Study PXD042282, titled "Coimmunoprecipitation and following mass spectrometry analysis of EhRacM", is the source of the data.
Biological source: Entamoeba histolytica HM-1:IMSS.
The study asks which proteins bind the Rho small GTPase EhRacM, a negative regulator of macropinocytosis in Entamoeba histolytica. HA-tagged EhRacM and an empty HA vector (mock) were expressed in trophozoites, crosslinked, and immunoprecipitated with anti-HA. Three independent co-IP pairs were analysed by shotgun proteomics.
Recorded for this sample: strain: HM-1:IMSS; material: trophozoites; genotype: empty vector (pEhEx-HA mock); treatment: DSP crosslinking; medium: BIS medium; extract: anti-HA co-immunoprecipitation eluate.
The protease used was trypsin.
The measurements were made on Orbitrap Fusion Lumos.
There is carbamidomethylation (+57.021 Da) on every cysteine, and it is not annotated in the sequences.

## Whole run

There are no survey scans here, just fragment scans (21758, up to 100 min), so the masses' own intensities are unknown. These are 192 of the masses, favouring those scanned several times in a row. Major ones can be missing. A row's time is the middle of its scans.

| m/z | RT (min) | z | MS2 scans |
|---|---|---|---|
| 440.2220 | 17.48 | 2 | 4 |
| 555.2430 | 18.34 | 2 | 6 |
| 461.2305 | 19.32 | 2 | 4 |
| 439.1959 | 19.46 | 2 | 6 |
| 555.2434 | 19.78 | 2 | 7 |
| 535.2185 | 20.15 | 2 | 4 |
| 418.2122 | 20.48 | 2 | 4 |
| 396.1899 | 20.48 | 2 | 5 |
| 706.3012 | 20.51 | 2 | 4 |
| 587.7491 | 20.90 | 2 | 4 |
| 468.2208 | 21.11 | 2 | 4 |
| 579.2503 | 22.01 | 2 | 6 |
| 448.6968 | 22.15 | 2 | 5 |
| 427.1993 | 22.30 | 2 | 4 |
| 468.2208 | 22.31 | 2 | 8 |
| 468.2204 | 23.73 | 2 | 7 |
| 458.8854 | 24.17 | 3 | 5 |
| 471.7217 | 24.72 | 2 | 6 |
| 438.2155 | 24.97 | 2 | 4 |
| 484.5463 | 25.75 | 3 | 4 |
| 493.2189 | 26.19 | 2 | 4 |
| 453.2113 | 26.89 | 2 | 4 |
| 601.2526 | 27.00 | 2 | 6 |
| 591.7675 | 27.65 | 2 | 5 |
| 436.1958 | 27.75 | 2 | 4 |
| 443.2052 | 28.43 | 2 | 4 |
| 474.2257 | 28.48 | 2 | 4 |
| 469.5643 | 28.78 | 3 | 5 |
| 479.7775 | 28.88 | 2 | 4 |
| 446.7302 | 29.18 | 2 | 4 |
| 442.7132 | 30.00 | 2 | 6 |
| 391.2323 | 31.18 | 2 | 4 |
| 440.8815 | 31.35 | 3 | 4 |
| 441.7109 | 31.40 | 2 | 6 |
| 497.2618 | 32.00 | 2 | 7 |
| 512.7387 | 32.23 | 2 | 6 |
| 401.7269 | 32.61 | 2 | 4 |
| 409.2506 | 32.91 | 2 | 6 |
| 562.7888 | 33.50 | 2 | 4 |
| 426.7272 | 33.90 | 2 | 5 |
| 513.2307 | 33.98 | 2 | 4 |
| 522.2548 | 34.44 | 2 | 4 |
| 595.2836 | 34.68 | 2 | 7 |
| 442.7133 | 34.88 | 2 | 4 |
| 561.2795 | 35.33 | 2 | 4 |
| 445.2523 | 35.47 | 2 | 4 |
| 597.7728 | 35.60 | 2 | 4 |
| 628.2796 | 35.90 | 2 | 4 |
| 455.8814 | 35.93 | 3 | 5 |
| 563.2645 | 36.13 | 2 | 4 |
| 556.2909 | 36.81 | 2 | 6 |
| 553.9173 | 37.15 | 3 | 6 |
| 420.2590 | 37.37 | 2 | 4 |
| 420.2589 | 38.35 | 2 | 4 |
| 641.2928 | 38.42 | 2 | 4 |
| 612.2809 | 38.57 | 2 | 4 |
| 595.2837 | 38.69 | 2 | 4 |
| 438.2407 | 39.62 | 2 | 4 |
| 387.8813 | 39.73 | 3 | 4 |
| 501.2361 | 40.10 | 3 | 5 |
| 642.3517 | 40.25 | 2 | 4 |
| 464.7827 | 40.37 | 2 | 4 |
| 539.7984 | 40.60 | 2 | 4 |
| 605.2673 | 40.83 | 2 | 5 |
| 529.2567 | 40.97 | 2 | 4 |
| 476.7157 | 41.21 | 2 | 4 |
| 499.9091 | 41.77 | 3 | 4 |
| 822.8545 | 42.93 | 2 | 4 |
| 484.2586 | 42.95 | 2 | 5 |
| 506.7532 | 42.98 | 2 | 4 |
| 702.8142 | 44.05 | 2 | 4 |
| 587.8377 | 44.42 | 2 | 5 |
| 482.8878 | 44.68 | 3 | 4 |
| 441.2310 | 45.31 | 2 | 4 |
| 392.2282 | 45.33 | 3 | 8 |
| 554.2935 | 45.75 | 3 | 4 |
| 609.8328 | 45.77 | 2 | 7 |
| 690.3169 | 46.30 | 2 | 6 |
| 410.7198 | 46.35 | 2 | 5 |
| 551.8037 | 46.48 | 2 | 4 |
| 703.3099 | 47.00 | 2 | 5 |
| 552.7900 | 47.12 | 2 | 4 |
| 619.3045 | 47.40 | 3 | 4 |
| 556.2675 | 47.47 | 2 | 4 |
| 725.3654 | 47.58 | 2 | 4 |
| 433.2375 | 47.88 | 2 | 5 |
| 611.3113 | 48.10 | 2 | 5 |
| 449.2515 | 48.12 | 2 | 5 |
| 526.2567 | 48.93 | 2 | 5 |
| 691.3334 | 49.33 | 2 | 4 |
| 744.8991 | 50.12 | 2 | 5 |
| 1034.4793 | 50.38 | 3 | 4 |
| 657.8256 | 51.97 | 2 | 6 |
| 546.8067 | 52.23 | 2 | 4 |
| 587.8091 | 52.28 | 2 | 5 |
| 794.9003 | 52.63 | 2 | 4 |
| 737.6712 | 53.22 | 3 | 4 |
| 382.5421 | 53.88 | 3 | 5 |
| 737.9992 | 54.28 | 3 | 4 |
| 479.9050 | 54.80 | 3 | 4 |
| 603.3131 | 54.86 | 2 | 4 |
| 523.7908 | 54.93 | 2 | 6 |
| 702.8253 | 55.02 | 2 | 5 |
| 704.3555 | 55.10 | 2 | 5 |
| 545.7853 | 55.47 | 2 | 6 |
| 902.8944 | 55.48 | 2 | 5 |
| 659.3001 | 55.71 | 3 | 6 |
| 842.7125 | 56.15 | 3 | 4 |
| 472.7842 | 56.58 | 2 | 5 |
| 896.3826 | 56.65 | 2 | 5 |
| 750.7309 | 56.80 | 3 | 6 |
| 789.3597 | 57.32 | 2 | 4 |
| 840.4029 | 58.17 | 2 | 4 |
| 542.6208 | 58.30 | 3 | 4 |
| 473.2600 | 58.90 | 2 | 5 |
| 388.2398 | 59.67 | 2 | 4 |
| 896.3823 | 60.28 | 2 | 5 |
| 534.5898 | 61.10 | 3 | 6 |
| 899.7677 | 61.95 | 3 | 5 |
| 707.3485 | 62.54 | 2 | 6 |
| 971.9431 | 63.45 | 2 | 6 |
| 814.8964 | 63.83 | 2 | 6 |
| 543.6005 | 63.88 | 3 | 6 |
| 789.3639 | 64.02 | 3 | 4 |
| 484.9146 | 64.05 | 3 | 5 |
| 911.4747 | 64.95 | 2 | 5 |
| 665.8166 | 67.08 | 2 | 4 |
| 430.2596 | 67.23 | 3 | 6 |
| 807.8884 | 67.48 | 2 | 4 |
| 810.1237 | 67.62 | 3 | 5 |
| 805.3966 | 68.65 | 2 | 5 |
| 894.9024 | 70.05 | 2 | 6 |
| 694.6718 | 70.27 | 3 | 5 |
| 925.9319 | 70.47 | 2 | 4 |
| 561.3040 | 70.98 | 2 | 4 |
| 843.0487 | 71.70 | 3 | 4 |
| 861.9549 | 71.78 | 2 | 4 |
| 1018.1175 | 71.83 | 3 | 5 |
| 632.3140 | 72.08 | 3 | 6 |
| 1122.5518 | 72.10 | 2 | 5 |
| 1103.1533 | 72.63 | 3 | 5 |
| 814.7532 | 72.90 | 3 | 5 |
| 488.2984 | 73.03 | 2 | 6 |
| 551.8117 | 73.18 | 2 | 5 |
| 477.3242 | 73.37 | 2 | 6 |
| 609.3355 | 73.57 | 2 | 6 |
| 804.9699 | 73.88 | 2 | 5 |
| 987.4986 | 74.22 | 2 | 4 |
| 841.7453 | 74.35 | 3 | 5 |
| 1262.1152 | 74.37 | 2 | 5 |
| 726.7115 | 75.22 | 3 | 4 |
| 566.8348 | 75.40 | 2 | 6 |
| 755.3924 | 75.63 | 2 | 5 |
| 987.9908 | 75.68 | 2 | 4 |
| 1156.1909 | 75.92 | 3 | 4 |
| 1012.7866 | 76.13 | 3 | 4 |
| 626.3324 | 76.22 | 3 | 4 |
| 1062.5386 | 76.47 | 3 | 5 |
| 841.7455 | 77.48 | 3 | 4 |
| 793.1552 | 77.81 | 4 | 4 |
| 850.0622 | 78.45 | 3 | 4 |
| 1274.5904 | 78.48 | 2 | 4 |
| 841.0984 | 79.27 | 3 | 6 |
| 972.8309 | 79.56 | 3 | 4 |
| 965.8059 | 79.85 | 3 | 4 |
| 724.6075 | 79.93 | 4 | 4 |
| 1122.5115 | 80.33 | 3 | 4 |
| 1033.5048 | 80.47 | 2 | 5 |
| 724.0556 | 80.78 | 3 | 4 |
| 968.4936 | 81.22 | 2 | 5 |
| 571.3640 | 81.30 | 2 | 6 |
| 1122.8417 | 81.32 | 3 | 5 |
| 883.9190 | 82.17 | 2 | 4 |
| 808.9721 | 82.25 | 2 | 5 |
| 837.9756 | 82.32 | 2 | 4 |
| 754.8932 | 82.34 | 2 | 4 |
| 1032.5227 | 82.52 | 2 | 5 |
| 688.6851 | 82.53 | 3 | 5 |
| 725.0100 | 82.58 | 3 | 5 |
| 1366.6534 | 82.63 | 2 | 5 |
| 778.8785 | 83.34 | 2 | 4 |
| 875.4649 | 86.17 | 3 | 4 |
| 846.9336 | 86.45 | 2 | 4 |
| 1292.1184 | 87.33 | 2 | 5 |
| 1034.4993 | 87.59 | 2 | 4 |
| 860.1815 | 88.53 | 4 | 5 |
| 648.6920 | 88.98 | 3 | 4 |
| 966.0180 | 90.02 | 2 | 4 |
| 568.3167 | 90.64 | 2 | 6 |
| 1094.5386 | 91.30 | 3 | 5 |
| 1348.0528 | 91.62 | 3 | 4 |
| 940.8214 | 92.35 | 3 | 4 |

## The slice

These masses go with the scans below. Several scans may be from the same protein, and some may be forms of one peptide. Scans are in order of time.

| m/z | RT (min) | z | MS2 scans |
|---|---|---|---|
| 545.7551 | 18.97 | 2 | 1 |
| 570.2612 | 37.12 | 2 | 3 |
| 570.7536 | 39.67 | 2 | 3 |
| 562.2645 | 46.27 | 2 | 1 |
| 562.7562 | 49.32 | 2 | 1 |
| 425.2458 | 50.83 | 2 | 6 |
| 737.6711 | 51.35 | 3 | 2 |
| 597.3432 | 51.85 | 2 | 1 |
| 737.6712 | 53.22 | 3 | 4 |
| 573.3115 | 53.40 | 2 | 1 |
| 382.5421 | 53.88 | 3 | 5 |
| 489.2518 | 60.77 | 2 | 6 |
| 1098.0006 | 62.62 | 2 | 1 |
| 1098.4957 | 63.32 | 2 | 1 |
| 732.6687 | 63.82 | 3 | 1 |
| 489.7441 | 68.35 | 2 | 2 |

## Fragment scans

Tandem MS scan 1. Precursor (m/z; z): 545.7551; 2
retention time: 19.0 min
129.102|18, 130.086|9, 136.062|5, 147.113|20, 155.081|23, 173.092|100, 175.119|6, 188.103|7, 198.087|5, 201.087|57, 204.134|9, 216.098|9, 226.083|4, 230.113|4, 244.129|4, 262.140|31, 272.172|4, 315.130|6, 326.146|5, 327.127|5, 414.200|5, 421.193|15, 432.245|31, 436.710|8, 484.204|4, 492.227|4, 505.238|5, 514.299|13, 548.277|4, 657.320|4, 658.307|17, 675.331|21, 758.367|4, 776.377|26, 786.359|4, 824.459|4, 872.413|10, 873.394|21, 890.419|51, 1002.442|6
Rank 1: AENTQDGIDK
How sure: 99%
Alternative assignments: none
From: Aldehyde-alcohol dehydrogenase 2 (ADH2, Q24803)
Explained peaks:
173.092,a2+
201.087,b2+
890.419,y8+
432.245,y4+
262.140,y2+
776.377,y7+
873.394,y8-NH3+
675.331,y6+
147.113,y1+
129.102,y1-H2O+
658.307,y6-NH3+
872.413,y8-H2O+
216.098,int(NT)
130.086,y1-NH3+
436.710,y8-H2O++
188.103,int(NT-CO)
315.130,b3+
1002.442,y9-NH3+
414.200,int(QDGI)
198.087,int(NT-H2O)
758.367,y7-H2O+
244.129,y2-H2O+
657.320,y6-H2O+
230.113,int(TQ)

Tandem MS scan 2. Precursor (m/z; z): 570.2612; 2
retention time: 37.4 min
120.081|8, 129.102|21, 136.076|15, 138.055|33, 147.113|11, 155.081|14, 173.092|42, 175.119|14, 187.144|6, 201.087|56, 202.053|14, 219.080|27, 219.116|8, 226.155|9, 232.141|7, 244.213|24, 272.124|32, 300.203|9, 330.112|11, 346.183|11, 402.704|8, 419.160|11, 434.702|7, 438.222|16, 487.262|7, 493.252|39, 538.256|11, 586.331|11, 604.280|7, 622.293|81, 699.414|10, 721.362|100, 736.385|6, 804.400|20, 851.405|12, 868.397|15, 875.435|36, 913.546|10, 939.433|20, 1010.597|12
Rank 1: AEAM(ox)VEFNGR
How sure: 99%
Alternative assignments: none
From: Aldehyde-alcohol dehydrogenase 2 (ADH2, Q24803)
Explained peaks:
721.362,y6+
622.293,y5+
201.087,b2+
173.092,a2+
493.252,y4+
875.435,y8-CH4SO+
272.124,b3+
219.080,int(AM(ox))
804.400,y7-CH4SO+
939.433,y8+
868.397,y7+
175.119,y1+
419.160,b4+
346.183,y3+
402.704,y7-CH4SO++
120.081,Imm-F
604.280,y5-H2O+
434.702,y7++
232.141,y2+

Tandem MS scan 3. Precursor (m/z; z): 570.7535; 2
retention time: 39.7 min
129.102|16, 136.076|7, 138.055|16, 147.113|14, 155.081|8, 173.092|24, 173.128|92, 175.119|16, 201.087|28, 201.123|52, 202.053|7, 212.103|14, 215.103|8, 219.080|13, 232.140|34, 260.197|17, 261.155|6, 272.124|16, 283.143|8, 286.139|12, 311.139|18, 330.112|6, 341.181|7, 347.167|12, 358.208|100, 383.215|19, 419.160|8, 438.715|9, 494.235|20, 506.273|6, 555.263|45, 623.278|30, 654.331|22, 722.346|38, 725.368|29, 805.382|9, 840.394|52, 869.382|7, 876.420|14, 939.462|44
Relative to scan 2, the neutral mass is about 0.98 Da heavier. The peaks in common include that scan's b2+, b3+, b4+, y1+ and y2+. Moved by the same mass: scan 2's y3+ to 347.167, y4+ to 494.235, y5+ to 623.278, y6+ to 722.346, y7+ to 869.382.
Rank 1: AEAM(ox)VEFN(deam)GR
How sure: 99%
Alternative assignments: none
From: Aldehyde-alcohol dehydrogenase 2 (ADH2, Q24803)
Explained peaks:
722.346,y6+
232.140,y2+
623.278,y5+
201.087,b2+
173.092,a2+
494.235,y4+
175.119,y1+
272.124,b3+
876.420,y8-CH4SO+
347.167,y3+
805.382,y7-CH4SO+
419.160,b4+
869.382,y7+

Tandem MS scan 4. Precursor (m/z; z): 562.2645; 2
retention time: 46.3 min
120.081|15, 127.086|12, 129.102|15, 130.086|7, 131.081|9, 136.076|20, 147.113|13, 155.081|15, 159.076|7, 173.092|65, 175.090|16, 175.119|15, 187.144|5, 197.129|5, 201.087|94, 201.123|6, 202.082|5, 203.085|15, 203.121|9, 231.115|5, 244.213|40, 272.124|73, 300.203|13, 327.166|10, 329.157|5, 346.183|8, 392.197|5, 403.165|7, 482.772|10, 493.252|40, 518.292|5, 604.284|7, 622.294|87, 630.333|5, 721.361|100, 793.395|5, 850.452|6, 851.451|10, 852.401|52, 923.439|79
Against scan 2, this peptide measures about 15.99 Da lighter. Shared peaks include that scan's b2+, b3+, y1+, y3+, y4+, y5+ and y6+. Shifted by that mass: that scan's b4+ to 403.165, y7+ to 852.401, y8+ to 923.439.
Rank 1: AEAMVEFNGR
How sure: 99%
Alternative assignments: none
From: Aldehyde-alcohol dehydrogenase 2 (ADH2, Q24803)
Explained peaks:
721.361,y6+
201.087,b2+
622.294,y5+
923.439,y8+
272.124,b3+
173.092,a2+
852.401,y7+
493.252,y4+
175.090,int(AM-CO)
203.085,int(AM)
120.081,Imm-F
175.119,y1+
203.121,int(MV-CO)
346.183,y3+
604.284,y5-H2O+
403.165,b4+
231.115,int(MV)
329.157,y3-NH3+

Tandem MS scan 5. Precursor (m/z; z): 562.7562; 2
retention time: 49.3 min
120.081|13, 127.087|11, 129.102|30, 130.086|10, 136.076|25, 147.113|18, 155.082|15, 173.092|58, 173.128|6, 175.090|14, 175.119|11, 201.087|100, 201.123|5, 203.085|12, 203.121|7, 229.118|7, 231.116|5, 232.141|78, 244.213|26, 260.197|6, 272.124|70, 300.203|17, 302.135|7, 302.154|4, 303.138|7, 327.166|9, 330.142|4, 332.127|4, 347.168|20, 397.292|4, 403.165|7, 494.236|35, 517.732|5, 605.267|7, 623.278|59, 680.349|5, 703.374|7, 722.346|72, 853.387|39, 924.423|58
Relative to scan 4, this peptide measures about 0.98 Da heavier. Recurring here: that scan's b2+, b3+, b4+ and y1+. Shifted by that mass: that scan's y3+ to 347.168, y4+ to 494.236, y5+ to 623.278, y6+ to 722.346, y7+ to 853.387.
Rank 1: AEAMVEFN(deam)GR
How sure: 99%
Alternative assignments: none
From: Aldehyde-alcohol dehydrogenase 2 (ADH2, Q24803)
Explained peaks:
201.087,b2+
232.141,y2+
722.346,y6+
272.124,b3+
623.278,y5+
173.092,a2+
924.423,y8+
853.387,y7+
494.236,y4+
347.168,y3+
175.090,int(AM-CO)
120.081,Imm-F
203.085,int(AM)
175.119,y1+
303.138,y5-H2O++
403.165,b4+
605.267,y5-H2O+
203.121,int(MV-CO)
229.118,int(VE)
201.123,int(VE-CO)
231.116,int(MV)
302.154,int(AMV)
330.142,y3-NH3+
332.127,int(EAM)

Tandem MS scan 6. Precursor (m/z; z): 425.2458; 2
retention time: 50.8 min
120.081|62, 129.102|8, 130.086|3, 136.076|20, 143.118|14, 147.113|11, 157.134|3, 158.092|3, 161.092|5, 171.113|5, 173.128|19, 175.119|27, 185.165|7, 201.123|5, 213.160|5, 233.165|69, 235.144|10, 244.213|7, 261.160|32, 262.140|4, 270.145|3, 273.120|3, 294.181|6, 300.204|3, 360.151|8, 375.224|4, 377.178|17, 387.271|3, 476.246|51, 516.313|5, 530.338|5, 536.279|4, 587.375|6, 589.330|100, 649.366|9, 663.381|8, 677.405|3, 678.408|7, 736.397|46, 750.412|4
Rank 1: IFIVSDR
How sure: 98%
Alternative assignments: none
From: Aldehyde-alcohol dehydrogenase 2 (ADH2, Q24803)
Explained peaks:
589.330,y5+
233.165,a2+
120.081,Imm-F
476.246,y4+
736.397,y6+
261.160,b2+
175.119,y1+
377.178,y3+
360.151,y3-NH3+
185.165,int(IV-CO)
213.160,int(IV)
158.092,y1-NH3+
273.120,y2-NH3+

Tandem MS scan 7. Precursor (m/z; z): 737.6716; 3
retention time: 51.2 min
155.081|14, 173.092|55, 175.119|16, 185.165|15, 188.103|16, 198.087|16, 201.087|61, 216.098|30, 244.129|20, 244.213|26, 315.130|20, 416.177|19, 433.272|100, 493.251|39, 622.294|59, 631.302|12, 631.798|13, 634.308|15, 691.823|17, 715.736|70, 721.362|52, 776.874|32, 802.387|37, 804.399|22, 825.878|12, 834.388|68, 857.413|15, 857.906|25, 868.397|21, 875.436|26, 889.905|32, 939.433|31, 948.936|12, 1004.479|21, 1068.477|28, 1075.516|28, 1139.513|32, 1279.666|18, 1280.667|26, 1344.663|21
Compared with scan 2, this peptide measures about 1071.49 Da heavier. Shared peaks include that scan's b2+, y1+, y4+, y5+, y6+, y7+ and y8+.
Rank 1: AENTQDGIDKAEAM(ox)VEFNGR
How sure: 99%
Alternative assignments: none
From: Aldehyde-alcohol dehydrogenase 2 (ADH2, Q24803)
Explained peaks:
834.388,y15++
201.087,b2+
622.294,y5+
173.092,a2+
721.362,y6+
493.251,y4+
802.387,y15-CH4SO++
889.905,y16-NH3++
776.874,y14++
1139.513,y10+
939.433,y8+
216.098,int(NT)
1075.516,y10-CH4SO+
1068.477,y9+
875.436,y8-CH4SO+
804.399,y7-CH4SO+
868.397,y7+
1004.479,y9-CH4SO+
315.130,b3+
244.129,int(DK)
416.177,b4+
691.823,y12++
198.087,int(NT-H2O)
175.119,y1+
188.103,int(NT-CO)
634.308,y11++
948.936,y17++
825.878,y15-NH3++

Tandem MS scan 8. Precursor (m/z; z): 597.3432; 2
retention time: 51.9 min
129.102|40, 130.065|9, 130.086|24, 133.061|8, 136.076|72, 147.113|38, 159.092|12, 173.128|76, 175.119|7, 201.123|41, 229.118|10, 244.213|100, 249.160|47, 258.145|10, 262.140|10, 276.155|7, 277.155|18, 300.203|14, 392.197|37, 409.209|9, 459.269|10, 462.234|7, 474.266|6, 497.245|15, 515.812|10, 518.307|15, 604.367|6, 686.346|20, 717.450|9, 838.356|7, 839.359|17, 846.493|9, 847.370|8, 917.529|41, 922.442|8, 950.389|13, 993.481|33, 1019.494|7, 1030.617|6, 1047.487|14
Rank 1: YLAELKELSK
How sure: 99%
Alternative assignments: none
From: Aldehyde-alcohol dehydrogenase 2 (ADH2, Q24803)
Explained peaks:
136.076,Imm-Y
249.160,a2+
917.529,y8+
129.102,y1-H2O+
147.113,y1+
130.086,y1-NH3+
277.155,b2+
459.269,y8++
515.812,y9++
846.493,y7+
717.450,y6+
1030.617,y9+
604.367,y5+

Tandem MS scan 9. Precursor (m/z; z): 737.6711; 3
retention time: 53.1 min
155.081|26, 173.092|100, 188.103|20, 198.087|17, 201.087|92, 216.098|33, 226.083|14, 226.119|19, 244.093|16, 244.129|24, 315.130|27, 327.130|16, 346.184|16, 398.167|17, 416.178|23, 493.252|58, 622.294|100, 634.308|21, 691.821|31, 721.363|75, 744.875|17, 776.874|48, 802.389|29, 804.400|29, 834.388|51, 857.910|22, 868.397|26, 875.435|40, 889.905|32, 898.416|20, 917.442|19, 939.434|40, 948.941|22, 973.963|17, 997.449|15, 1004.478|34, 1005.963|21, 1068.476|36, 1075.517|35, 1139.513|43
Same precursor as scan 7, but 2 min later. Shared peaks include scan 7's y8+, y9+, y10+, y11++, y12++, y14++, y15++ and y17++.
Rank 1: AENTQDGIDKAEAM(ox)VEFNGR
How sure: 99%
Alternative assignments: none
From: Aldehyde-alcohol dehydrogenase 2 (ADH2, Q24803)
Explained peaks:
173.092,a2+
622.294,y5+
201.087,b2+
721.363,y6+
493.252,y4+
834.388,y15++
776.874,y14++
1139.513,y10+
939.434,y8+
875.435,y8-CH4SO+
1068.476,y9+
1075.517,y10-CH4SO+
1004.478,y9-CH4SO+
216.098,int(NT)
889.905,y16-NH3++
691.821,y12++
804.400,y7-CH4SO+
802.389,y15-CH4SO++
315.130,b3+
868.397,y7+
244.129,int(DK)
416.178,b4+
948.941,y17++
1005.963,y18++
634.308,y11++
188.103,int(NT-CO)
898.416,y16++
198.087,int(NT-H2O)
398.167,b4-H2O+
973.963,y18-CH4SO++
744.875,y14-CH4SO++
346.184,y3+
244.093,int(EN)
997.449,y18-NH3++
226.083,int(EN-H2O)

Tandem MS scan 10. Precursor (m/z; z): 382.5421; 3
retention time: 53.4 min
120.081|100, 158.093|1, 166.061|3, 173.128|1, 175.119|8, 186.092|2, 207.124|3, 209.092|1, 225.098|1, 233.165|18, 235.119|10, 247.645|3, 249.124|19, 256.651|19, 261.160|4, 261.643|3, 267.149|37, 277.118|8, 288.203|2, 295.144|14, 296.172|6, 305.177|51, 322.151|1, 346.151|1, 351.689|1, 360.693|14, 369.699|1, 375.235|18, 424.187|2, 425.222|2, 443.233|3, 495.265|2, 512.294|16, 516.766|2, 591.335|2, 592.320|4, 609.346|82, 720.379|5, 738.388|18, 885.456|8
Rank 1: IFFEPHSIR
How sure: 99%
Alternative assignments: none
From: Aldehyde-alcohol dehydrogenase 2 (ADH2, Q24803)
Explained peaks:
120.081,Imm-F
609.346,y5+
305.177,y5++
267.149,int(FF-CO)
256.651,y4++
249.124,int(FE-CO)
375.235,y3+
738.388,y6+
233.165,a2+
512.294,y4+
360.693,y6-H2O++
295.144,int(FF)
235.119,int(PH)
175.119,y1+
277.118,int(FE)
885.456,y7+
296.172,y5-H2O++
720.379,y6-H2O+
592.320,y5-NH3+
261.160,b2+
207.124,int(PH-CO)
247.645,y4-H2O++
443.233,y7++
591.335,y5-H2O+
424.187,int(FFE)
516.766,y8++
495.265,y4-NH3+
288.203,y2+
369.699,y6++
225.098,int(HS)
322.151,int(PHS)
158.093,y1-NH3+

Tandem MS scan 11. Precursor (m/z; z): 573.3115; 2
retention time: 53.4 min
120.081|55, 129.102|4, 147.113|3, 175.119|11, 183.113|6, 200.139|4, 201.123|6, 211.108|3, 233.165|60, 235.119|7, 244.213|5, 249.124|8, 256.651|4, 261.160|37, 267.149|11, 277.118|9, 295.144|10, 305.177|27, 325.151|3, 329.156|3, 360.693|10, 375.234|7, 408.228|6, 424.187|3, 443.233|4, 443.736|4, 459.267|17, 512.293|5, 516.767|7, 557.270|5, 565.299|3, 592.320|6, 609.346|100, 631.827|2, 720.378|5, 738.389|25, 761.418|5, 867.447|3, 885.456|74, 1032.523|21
The same neutral mass as scan 10, at another charge and at about the same time. The peaks in common include that scan's y4+, y4++, y5+, y5++, y6+, y7+, y7++ and y8++.
Rank 1: IFFEPHSIR
How sure: 99%
Alternative assignments: none
From: Aldehyde-alcohol dehydrogenase 2 (ADH2, Q24803)
Explained peaks:
609.346,y5+
885.456,y7+
233.165,a2+
120.081,Imm-F
261.160,b2+
305.177,y5++
738.389,y6+
1032.523,y8+
175.119,y1+
267.149,int(FF-CO)
295.144,int(FF)
360.693,y6-H2O++
277.118,int(FE)
249.124,int(FE-CO)
375.234,y3+
235.119,int(PH)
516.767,y8++
183.113,int(SI-H2O)
408.228,b3+
592.320,y5-NH3+
201.123,int(SI)
720.378,y6-H2O+
512.293,y4+
443.736,y7++ isotope
443.233,y7++
256.651,y4++
867.447,y7-H2O+
424.187,int(FFE)

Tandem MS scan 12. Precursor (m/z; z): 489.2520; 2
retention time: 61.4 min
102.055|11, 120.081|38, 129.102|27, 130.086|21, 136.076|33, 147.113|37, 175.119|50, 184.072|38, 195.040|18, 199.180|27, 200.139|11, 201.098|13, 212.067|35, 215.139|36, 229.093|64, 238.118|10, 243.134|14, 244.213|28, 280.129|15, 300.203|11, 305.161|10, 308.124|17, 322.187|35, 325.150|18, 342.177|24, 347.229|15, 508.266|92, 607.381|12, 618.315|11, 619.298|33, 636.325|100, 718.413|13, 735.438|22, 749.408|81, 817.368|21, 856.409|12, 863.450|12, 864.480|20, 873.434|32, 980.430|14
Rank 1: NNLQWFR
How sure: 99%
Alternative assignments: none
From: Aldehyde-alcohol dehydrogenase 2 (ADH2, Q24803)
Explained peaks:
636.325,y4+
508.266,y3+
749.408,y5+
229.093,b2+
175.119,y1+
120.081,Imm-F
322.187,y2+
212.067,b2-NH3+
619.298,y4-NH3+
342.177,b3+
325.150,b3-NH3+
201.098,a2+
863.450,y6+
618.315,y4-H2O+
305.161,y2-NH3+
Further peaks fit a co-eluting peptide: LEQFLSIK (2+, m/z 489.29): y1+ 147.113, b2+ 243.134, y3+ 347.229, y5+ 607.381, y6+ 735.438, y7+ 864.480

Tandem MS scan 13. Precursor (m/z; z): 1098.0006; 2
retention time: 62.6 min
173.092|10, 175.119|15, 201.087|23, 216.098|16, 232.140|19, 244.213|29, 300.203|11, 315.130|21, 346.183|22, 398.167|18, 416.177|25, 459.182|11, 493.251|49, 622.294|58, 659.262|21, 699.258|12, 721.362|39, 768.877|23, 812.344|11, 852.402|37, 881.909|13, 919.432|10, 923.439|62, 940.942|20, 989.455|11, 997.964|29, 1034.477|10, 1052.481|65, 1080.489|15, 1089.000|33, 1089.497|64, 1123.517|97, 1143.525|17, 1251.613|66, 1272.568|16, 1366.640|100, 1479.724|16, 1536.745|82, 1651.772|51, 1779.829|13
Relative to scan 9, this peptide measures about 16.00 Da lighter. Recurring here: scan 9's b2+, b3+, b4+, y3+, y4+, y5+ and y6+. Shifted by that mass, divided by the ion's charge: scan 9's y7+ to 852.402, y8+ to 923.439, y9+ to 1052.481, y10+ to 1123.517, y14++ to 768.877.
Rank 1: AENTQDGIDKAEAMVEFNGR
How sure: 90%
Alternative assignments: none
From: Aldehyde-alcohol dehydrogenase 2 (ADH2, Q24803)
Explained peaks:
1366.640,y12+
1123.517,y10+
1536.745,y14+
1251.613,y11+
1052.481,y9+
1089.497,precursor-NH3++
923.439,y8+
622.294,y5+
1651.772,y15+
493.251,y4+
721.362,y6+
852.402,y7+
1089.000,precursor-H2O++
997.964,y18++
416.177,b4+
201.087,b2+
768.877,y14++
346.183,y3+
659.262,b6+
315.130,b3+
940.942,y17++
232.140,y2+
398.167,b4-H2O+
1143.525,b11+
1272.568,b12+
1479.724,y13+
216.098,int(NT)
175.119,y1+
1779.829,y16+
881.909,y16-NH3++
699.258,b7-NH3+
989.455,y18-NH3++
459.182,int(NTQD)
812.344,b8-NH3+
173.092,a2+
1034.477,y9-H2O+

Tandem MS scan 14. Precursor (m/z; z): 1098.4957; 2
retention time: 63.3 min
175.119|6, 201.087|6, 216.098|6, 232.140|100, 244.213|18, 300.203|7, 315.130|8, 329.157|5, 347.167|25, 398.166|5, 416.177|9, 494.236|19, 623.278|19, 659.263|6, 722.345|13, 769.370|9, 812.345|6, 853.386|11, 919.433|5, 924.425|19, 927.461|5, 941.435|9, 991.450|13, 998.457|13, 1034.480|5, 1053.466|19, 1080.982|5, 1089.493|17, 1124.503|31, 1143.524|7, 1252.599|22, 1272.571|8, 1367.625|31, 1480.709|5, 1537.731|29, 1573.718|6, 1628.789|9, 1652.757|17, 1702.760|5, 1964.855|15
Relative to scan 13, this peptide measures about 0.99 Da heavier. Shared peaks include scan 13's b2+, b3+, b4+, b6+, b11+, b12+, y1+ and y2+. Shifted by that mass: that scan's y3+ to 347.167, y4+ to 494.236, y5+ to 623.278, y6+ to 722.345, y7+ to 853.386.
Rank 1: AENTQDGIDKAEAMVEFN(deam)GR
How sure: 99%
Alternative assignments: none
From: Aldehyde-alcohol dehydrogenase 2 (ADH2, Q24803)
Explained peaks:
232.140,y2+
1367.625,y12+
1124.503,y10+
1537.731,y14+
347.167,y3+
1252.599,y11+
1053.466,y9+
494.236,y4+
924.425,y8+
623.278,y5+
1652.757,y15+
1089.493,precursor-H2O++
1964.855,b18+
722.345,y6+
998.457,y18++
853.386,y7+
769.370,y14++
941.435,y17++
416.177,b4+
315.130,b3+
1272.571,b12+
1143.524,b11+
201.087,b2+
175.119,y1+
1573.718,b15+
659.263,b6+
216.098,int(NT)
812.345,b8-NH3+
1702.760,b16+
329.157,y3-H2O+
398.166,b4-H2O+
1480.709,y13+

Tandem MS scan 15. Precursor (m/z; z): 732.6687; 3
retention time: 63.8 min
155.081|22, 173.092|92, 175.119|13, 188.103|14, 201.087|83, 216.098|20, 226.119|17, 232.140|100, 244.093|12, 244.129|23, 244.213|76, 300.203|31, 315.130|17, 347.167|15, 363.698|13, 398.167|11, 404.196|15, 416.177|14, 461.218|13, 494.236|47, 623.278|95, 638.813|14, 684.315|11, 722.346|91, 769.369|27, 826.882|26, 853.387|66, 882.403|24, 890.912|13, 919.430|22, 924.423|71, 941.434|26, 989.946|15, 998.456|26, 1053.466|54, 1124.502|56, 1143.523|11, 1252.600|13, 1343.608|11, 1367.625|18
Same neutral mass as scan 14, in a different charge state. The peaks in common include scan 14's y8+, y9+, y10+, y11+, y12+, y14++, y17++ and y18++.
Rank 1: AENTQDGIDKAEAMVEFN(deam)GR
How sure: 99%
Alternative assignments: none
From: Aldehyde-alcohol dehydrogenase 2 (ADH2, Q24803)
Explained peaks:
232.140,y2+
623.278,y5+
173.092,a2+
722.346,y6+
201.087,b2+
924.423,y8+
853.387,y7+
1124.502,y10+
1053.466,y9+
494.236,y4+
769.369,y14++
941.434,y17++
826.882,y15++
998.456,y18++
882.403,y16-NH3++
244.129,int(DK)
216.098,int(NT)
1367.625,y12+
315.130,b3+
347.167,y3+
989.946,y18-NH3++
188.103,int(NT-CO)
416.177,b4+
1252.600,y11+
175.119,y1+
890.912,y16++
244.093,int(EN)
1143.523,b11+
684.315,y12++
398.167,b4-H2O+
1343.608,b13+

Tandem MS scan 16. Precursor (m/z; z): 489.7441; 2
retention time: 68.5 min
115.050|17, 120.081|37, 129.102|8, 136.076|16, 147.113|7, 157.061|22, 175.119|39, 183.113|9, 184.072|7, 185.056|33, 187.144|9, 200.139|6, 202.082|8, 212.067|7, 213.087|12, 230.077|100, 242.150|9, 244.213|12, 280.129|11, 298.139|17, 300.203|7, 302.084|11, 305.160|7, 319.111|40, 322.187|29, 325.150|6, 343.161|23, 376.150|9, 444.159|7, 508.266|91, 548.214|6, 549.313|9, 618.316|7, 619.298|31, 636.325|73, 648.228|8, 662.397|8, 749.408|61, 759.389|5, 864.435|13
Relative to scan 12, this peptide measures about 0.98 Da heavier. The peaks in common include that scan's y1+, y2+, y3+, y4+ and y5+. Moved by the same mass: that scan's b2+ to 230.077, b3+ to 343.161, y6+ to 864.435.
Rank 1: NN(deam)LQWFR
How sure: 95%
Alternative assignments: N(deam)NLQWFR (prob. 5%)
From: Aldehyde-alcohol dehydrogenase 2 (ADH2, Q24803)
Explained peaks for the leading candidate:
230.077,b2+
508.266,y3+
636.325,y4+
749.408,y5+
175.119,y1+
120.081,Imm-F
619.298,y4-NH3+
322.187,y2+
343.161,b3+
864.435,y6+
242.150,int(LQ)
202.082,a2+
618.316,y4-H2O+
212.067,b2-H2O+
305.160,y2-NH3+
325.150,b3-H2O+

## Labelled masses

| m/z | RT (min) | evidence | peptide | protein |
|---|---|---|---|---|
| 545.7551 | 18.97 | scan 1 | AENTQDGIDK | ADH2 |
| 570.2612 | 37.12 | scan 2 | AEAM(ox)VEFNGR | ADH2 |
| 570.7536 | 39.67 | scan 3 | AEAM(ox)VEFN(deam)GR | ADH2 |
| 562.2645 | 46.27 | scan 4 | AEAMVEFNGR | ADH2 |
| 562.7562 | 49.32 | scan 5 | AEAMVEFN(deam)GR | ADH2 |
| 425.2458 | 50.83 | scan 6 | IFIVSDR | ADH2 |
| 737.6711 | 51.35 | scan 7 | AENTQDGIDKAEAM(ox)VEFNGR | ADH2 |
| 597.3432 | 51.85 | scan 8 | YLAELKELSK | ADH2 |
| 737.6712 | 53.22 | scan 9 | AENTQDGIDKAEAM(ox)VEFNGR | ADH2 |
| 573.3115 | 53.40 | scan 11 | IFFEPHSIR | ADH2 |
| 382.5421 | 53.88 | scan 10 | IFFEPHSIR | ADH2 |
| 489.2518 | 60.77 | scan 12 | NNLQWFR | ADH2 |
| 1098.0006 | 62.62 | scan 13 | AENTQDGIDKAEAMVEFNGR | ADH2 |
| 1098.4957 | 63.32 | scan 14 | AENTQDGIDKAEAMVEFN(deam)GR | ADH2 |
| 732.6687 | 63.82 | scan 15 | AENTQDGIDKAEAMVEFN(deam)GR | ADH2 |
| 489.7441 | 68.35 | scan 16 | NN(deam)LQWFR (site uncertain) | ADH2 |

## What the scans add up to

- Scans 1, 2, 3, 4, 5, 6, 7, 8, 9, 10, 11, 12, 13, 14, 15 and 16: 7 peptides of Aldehyde-alcohol dehydrogenase 2 (ADH2, Q24803). These scans cover residues 361-380, 460-466 and 471-496 of its 870 residues.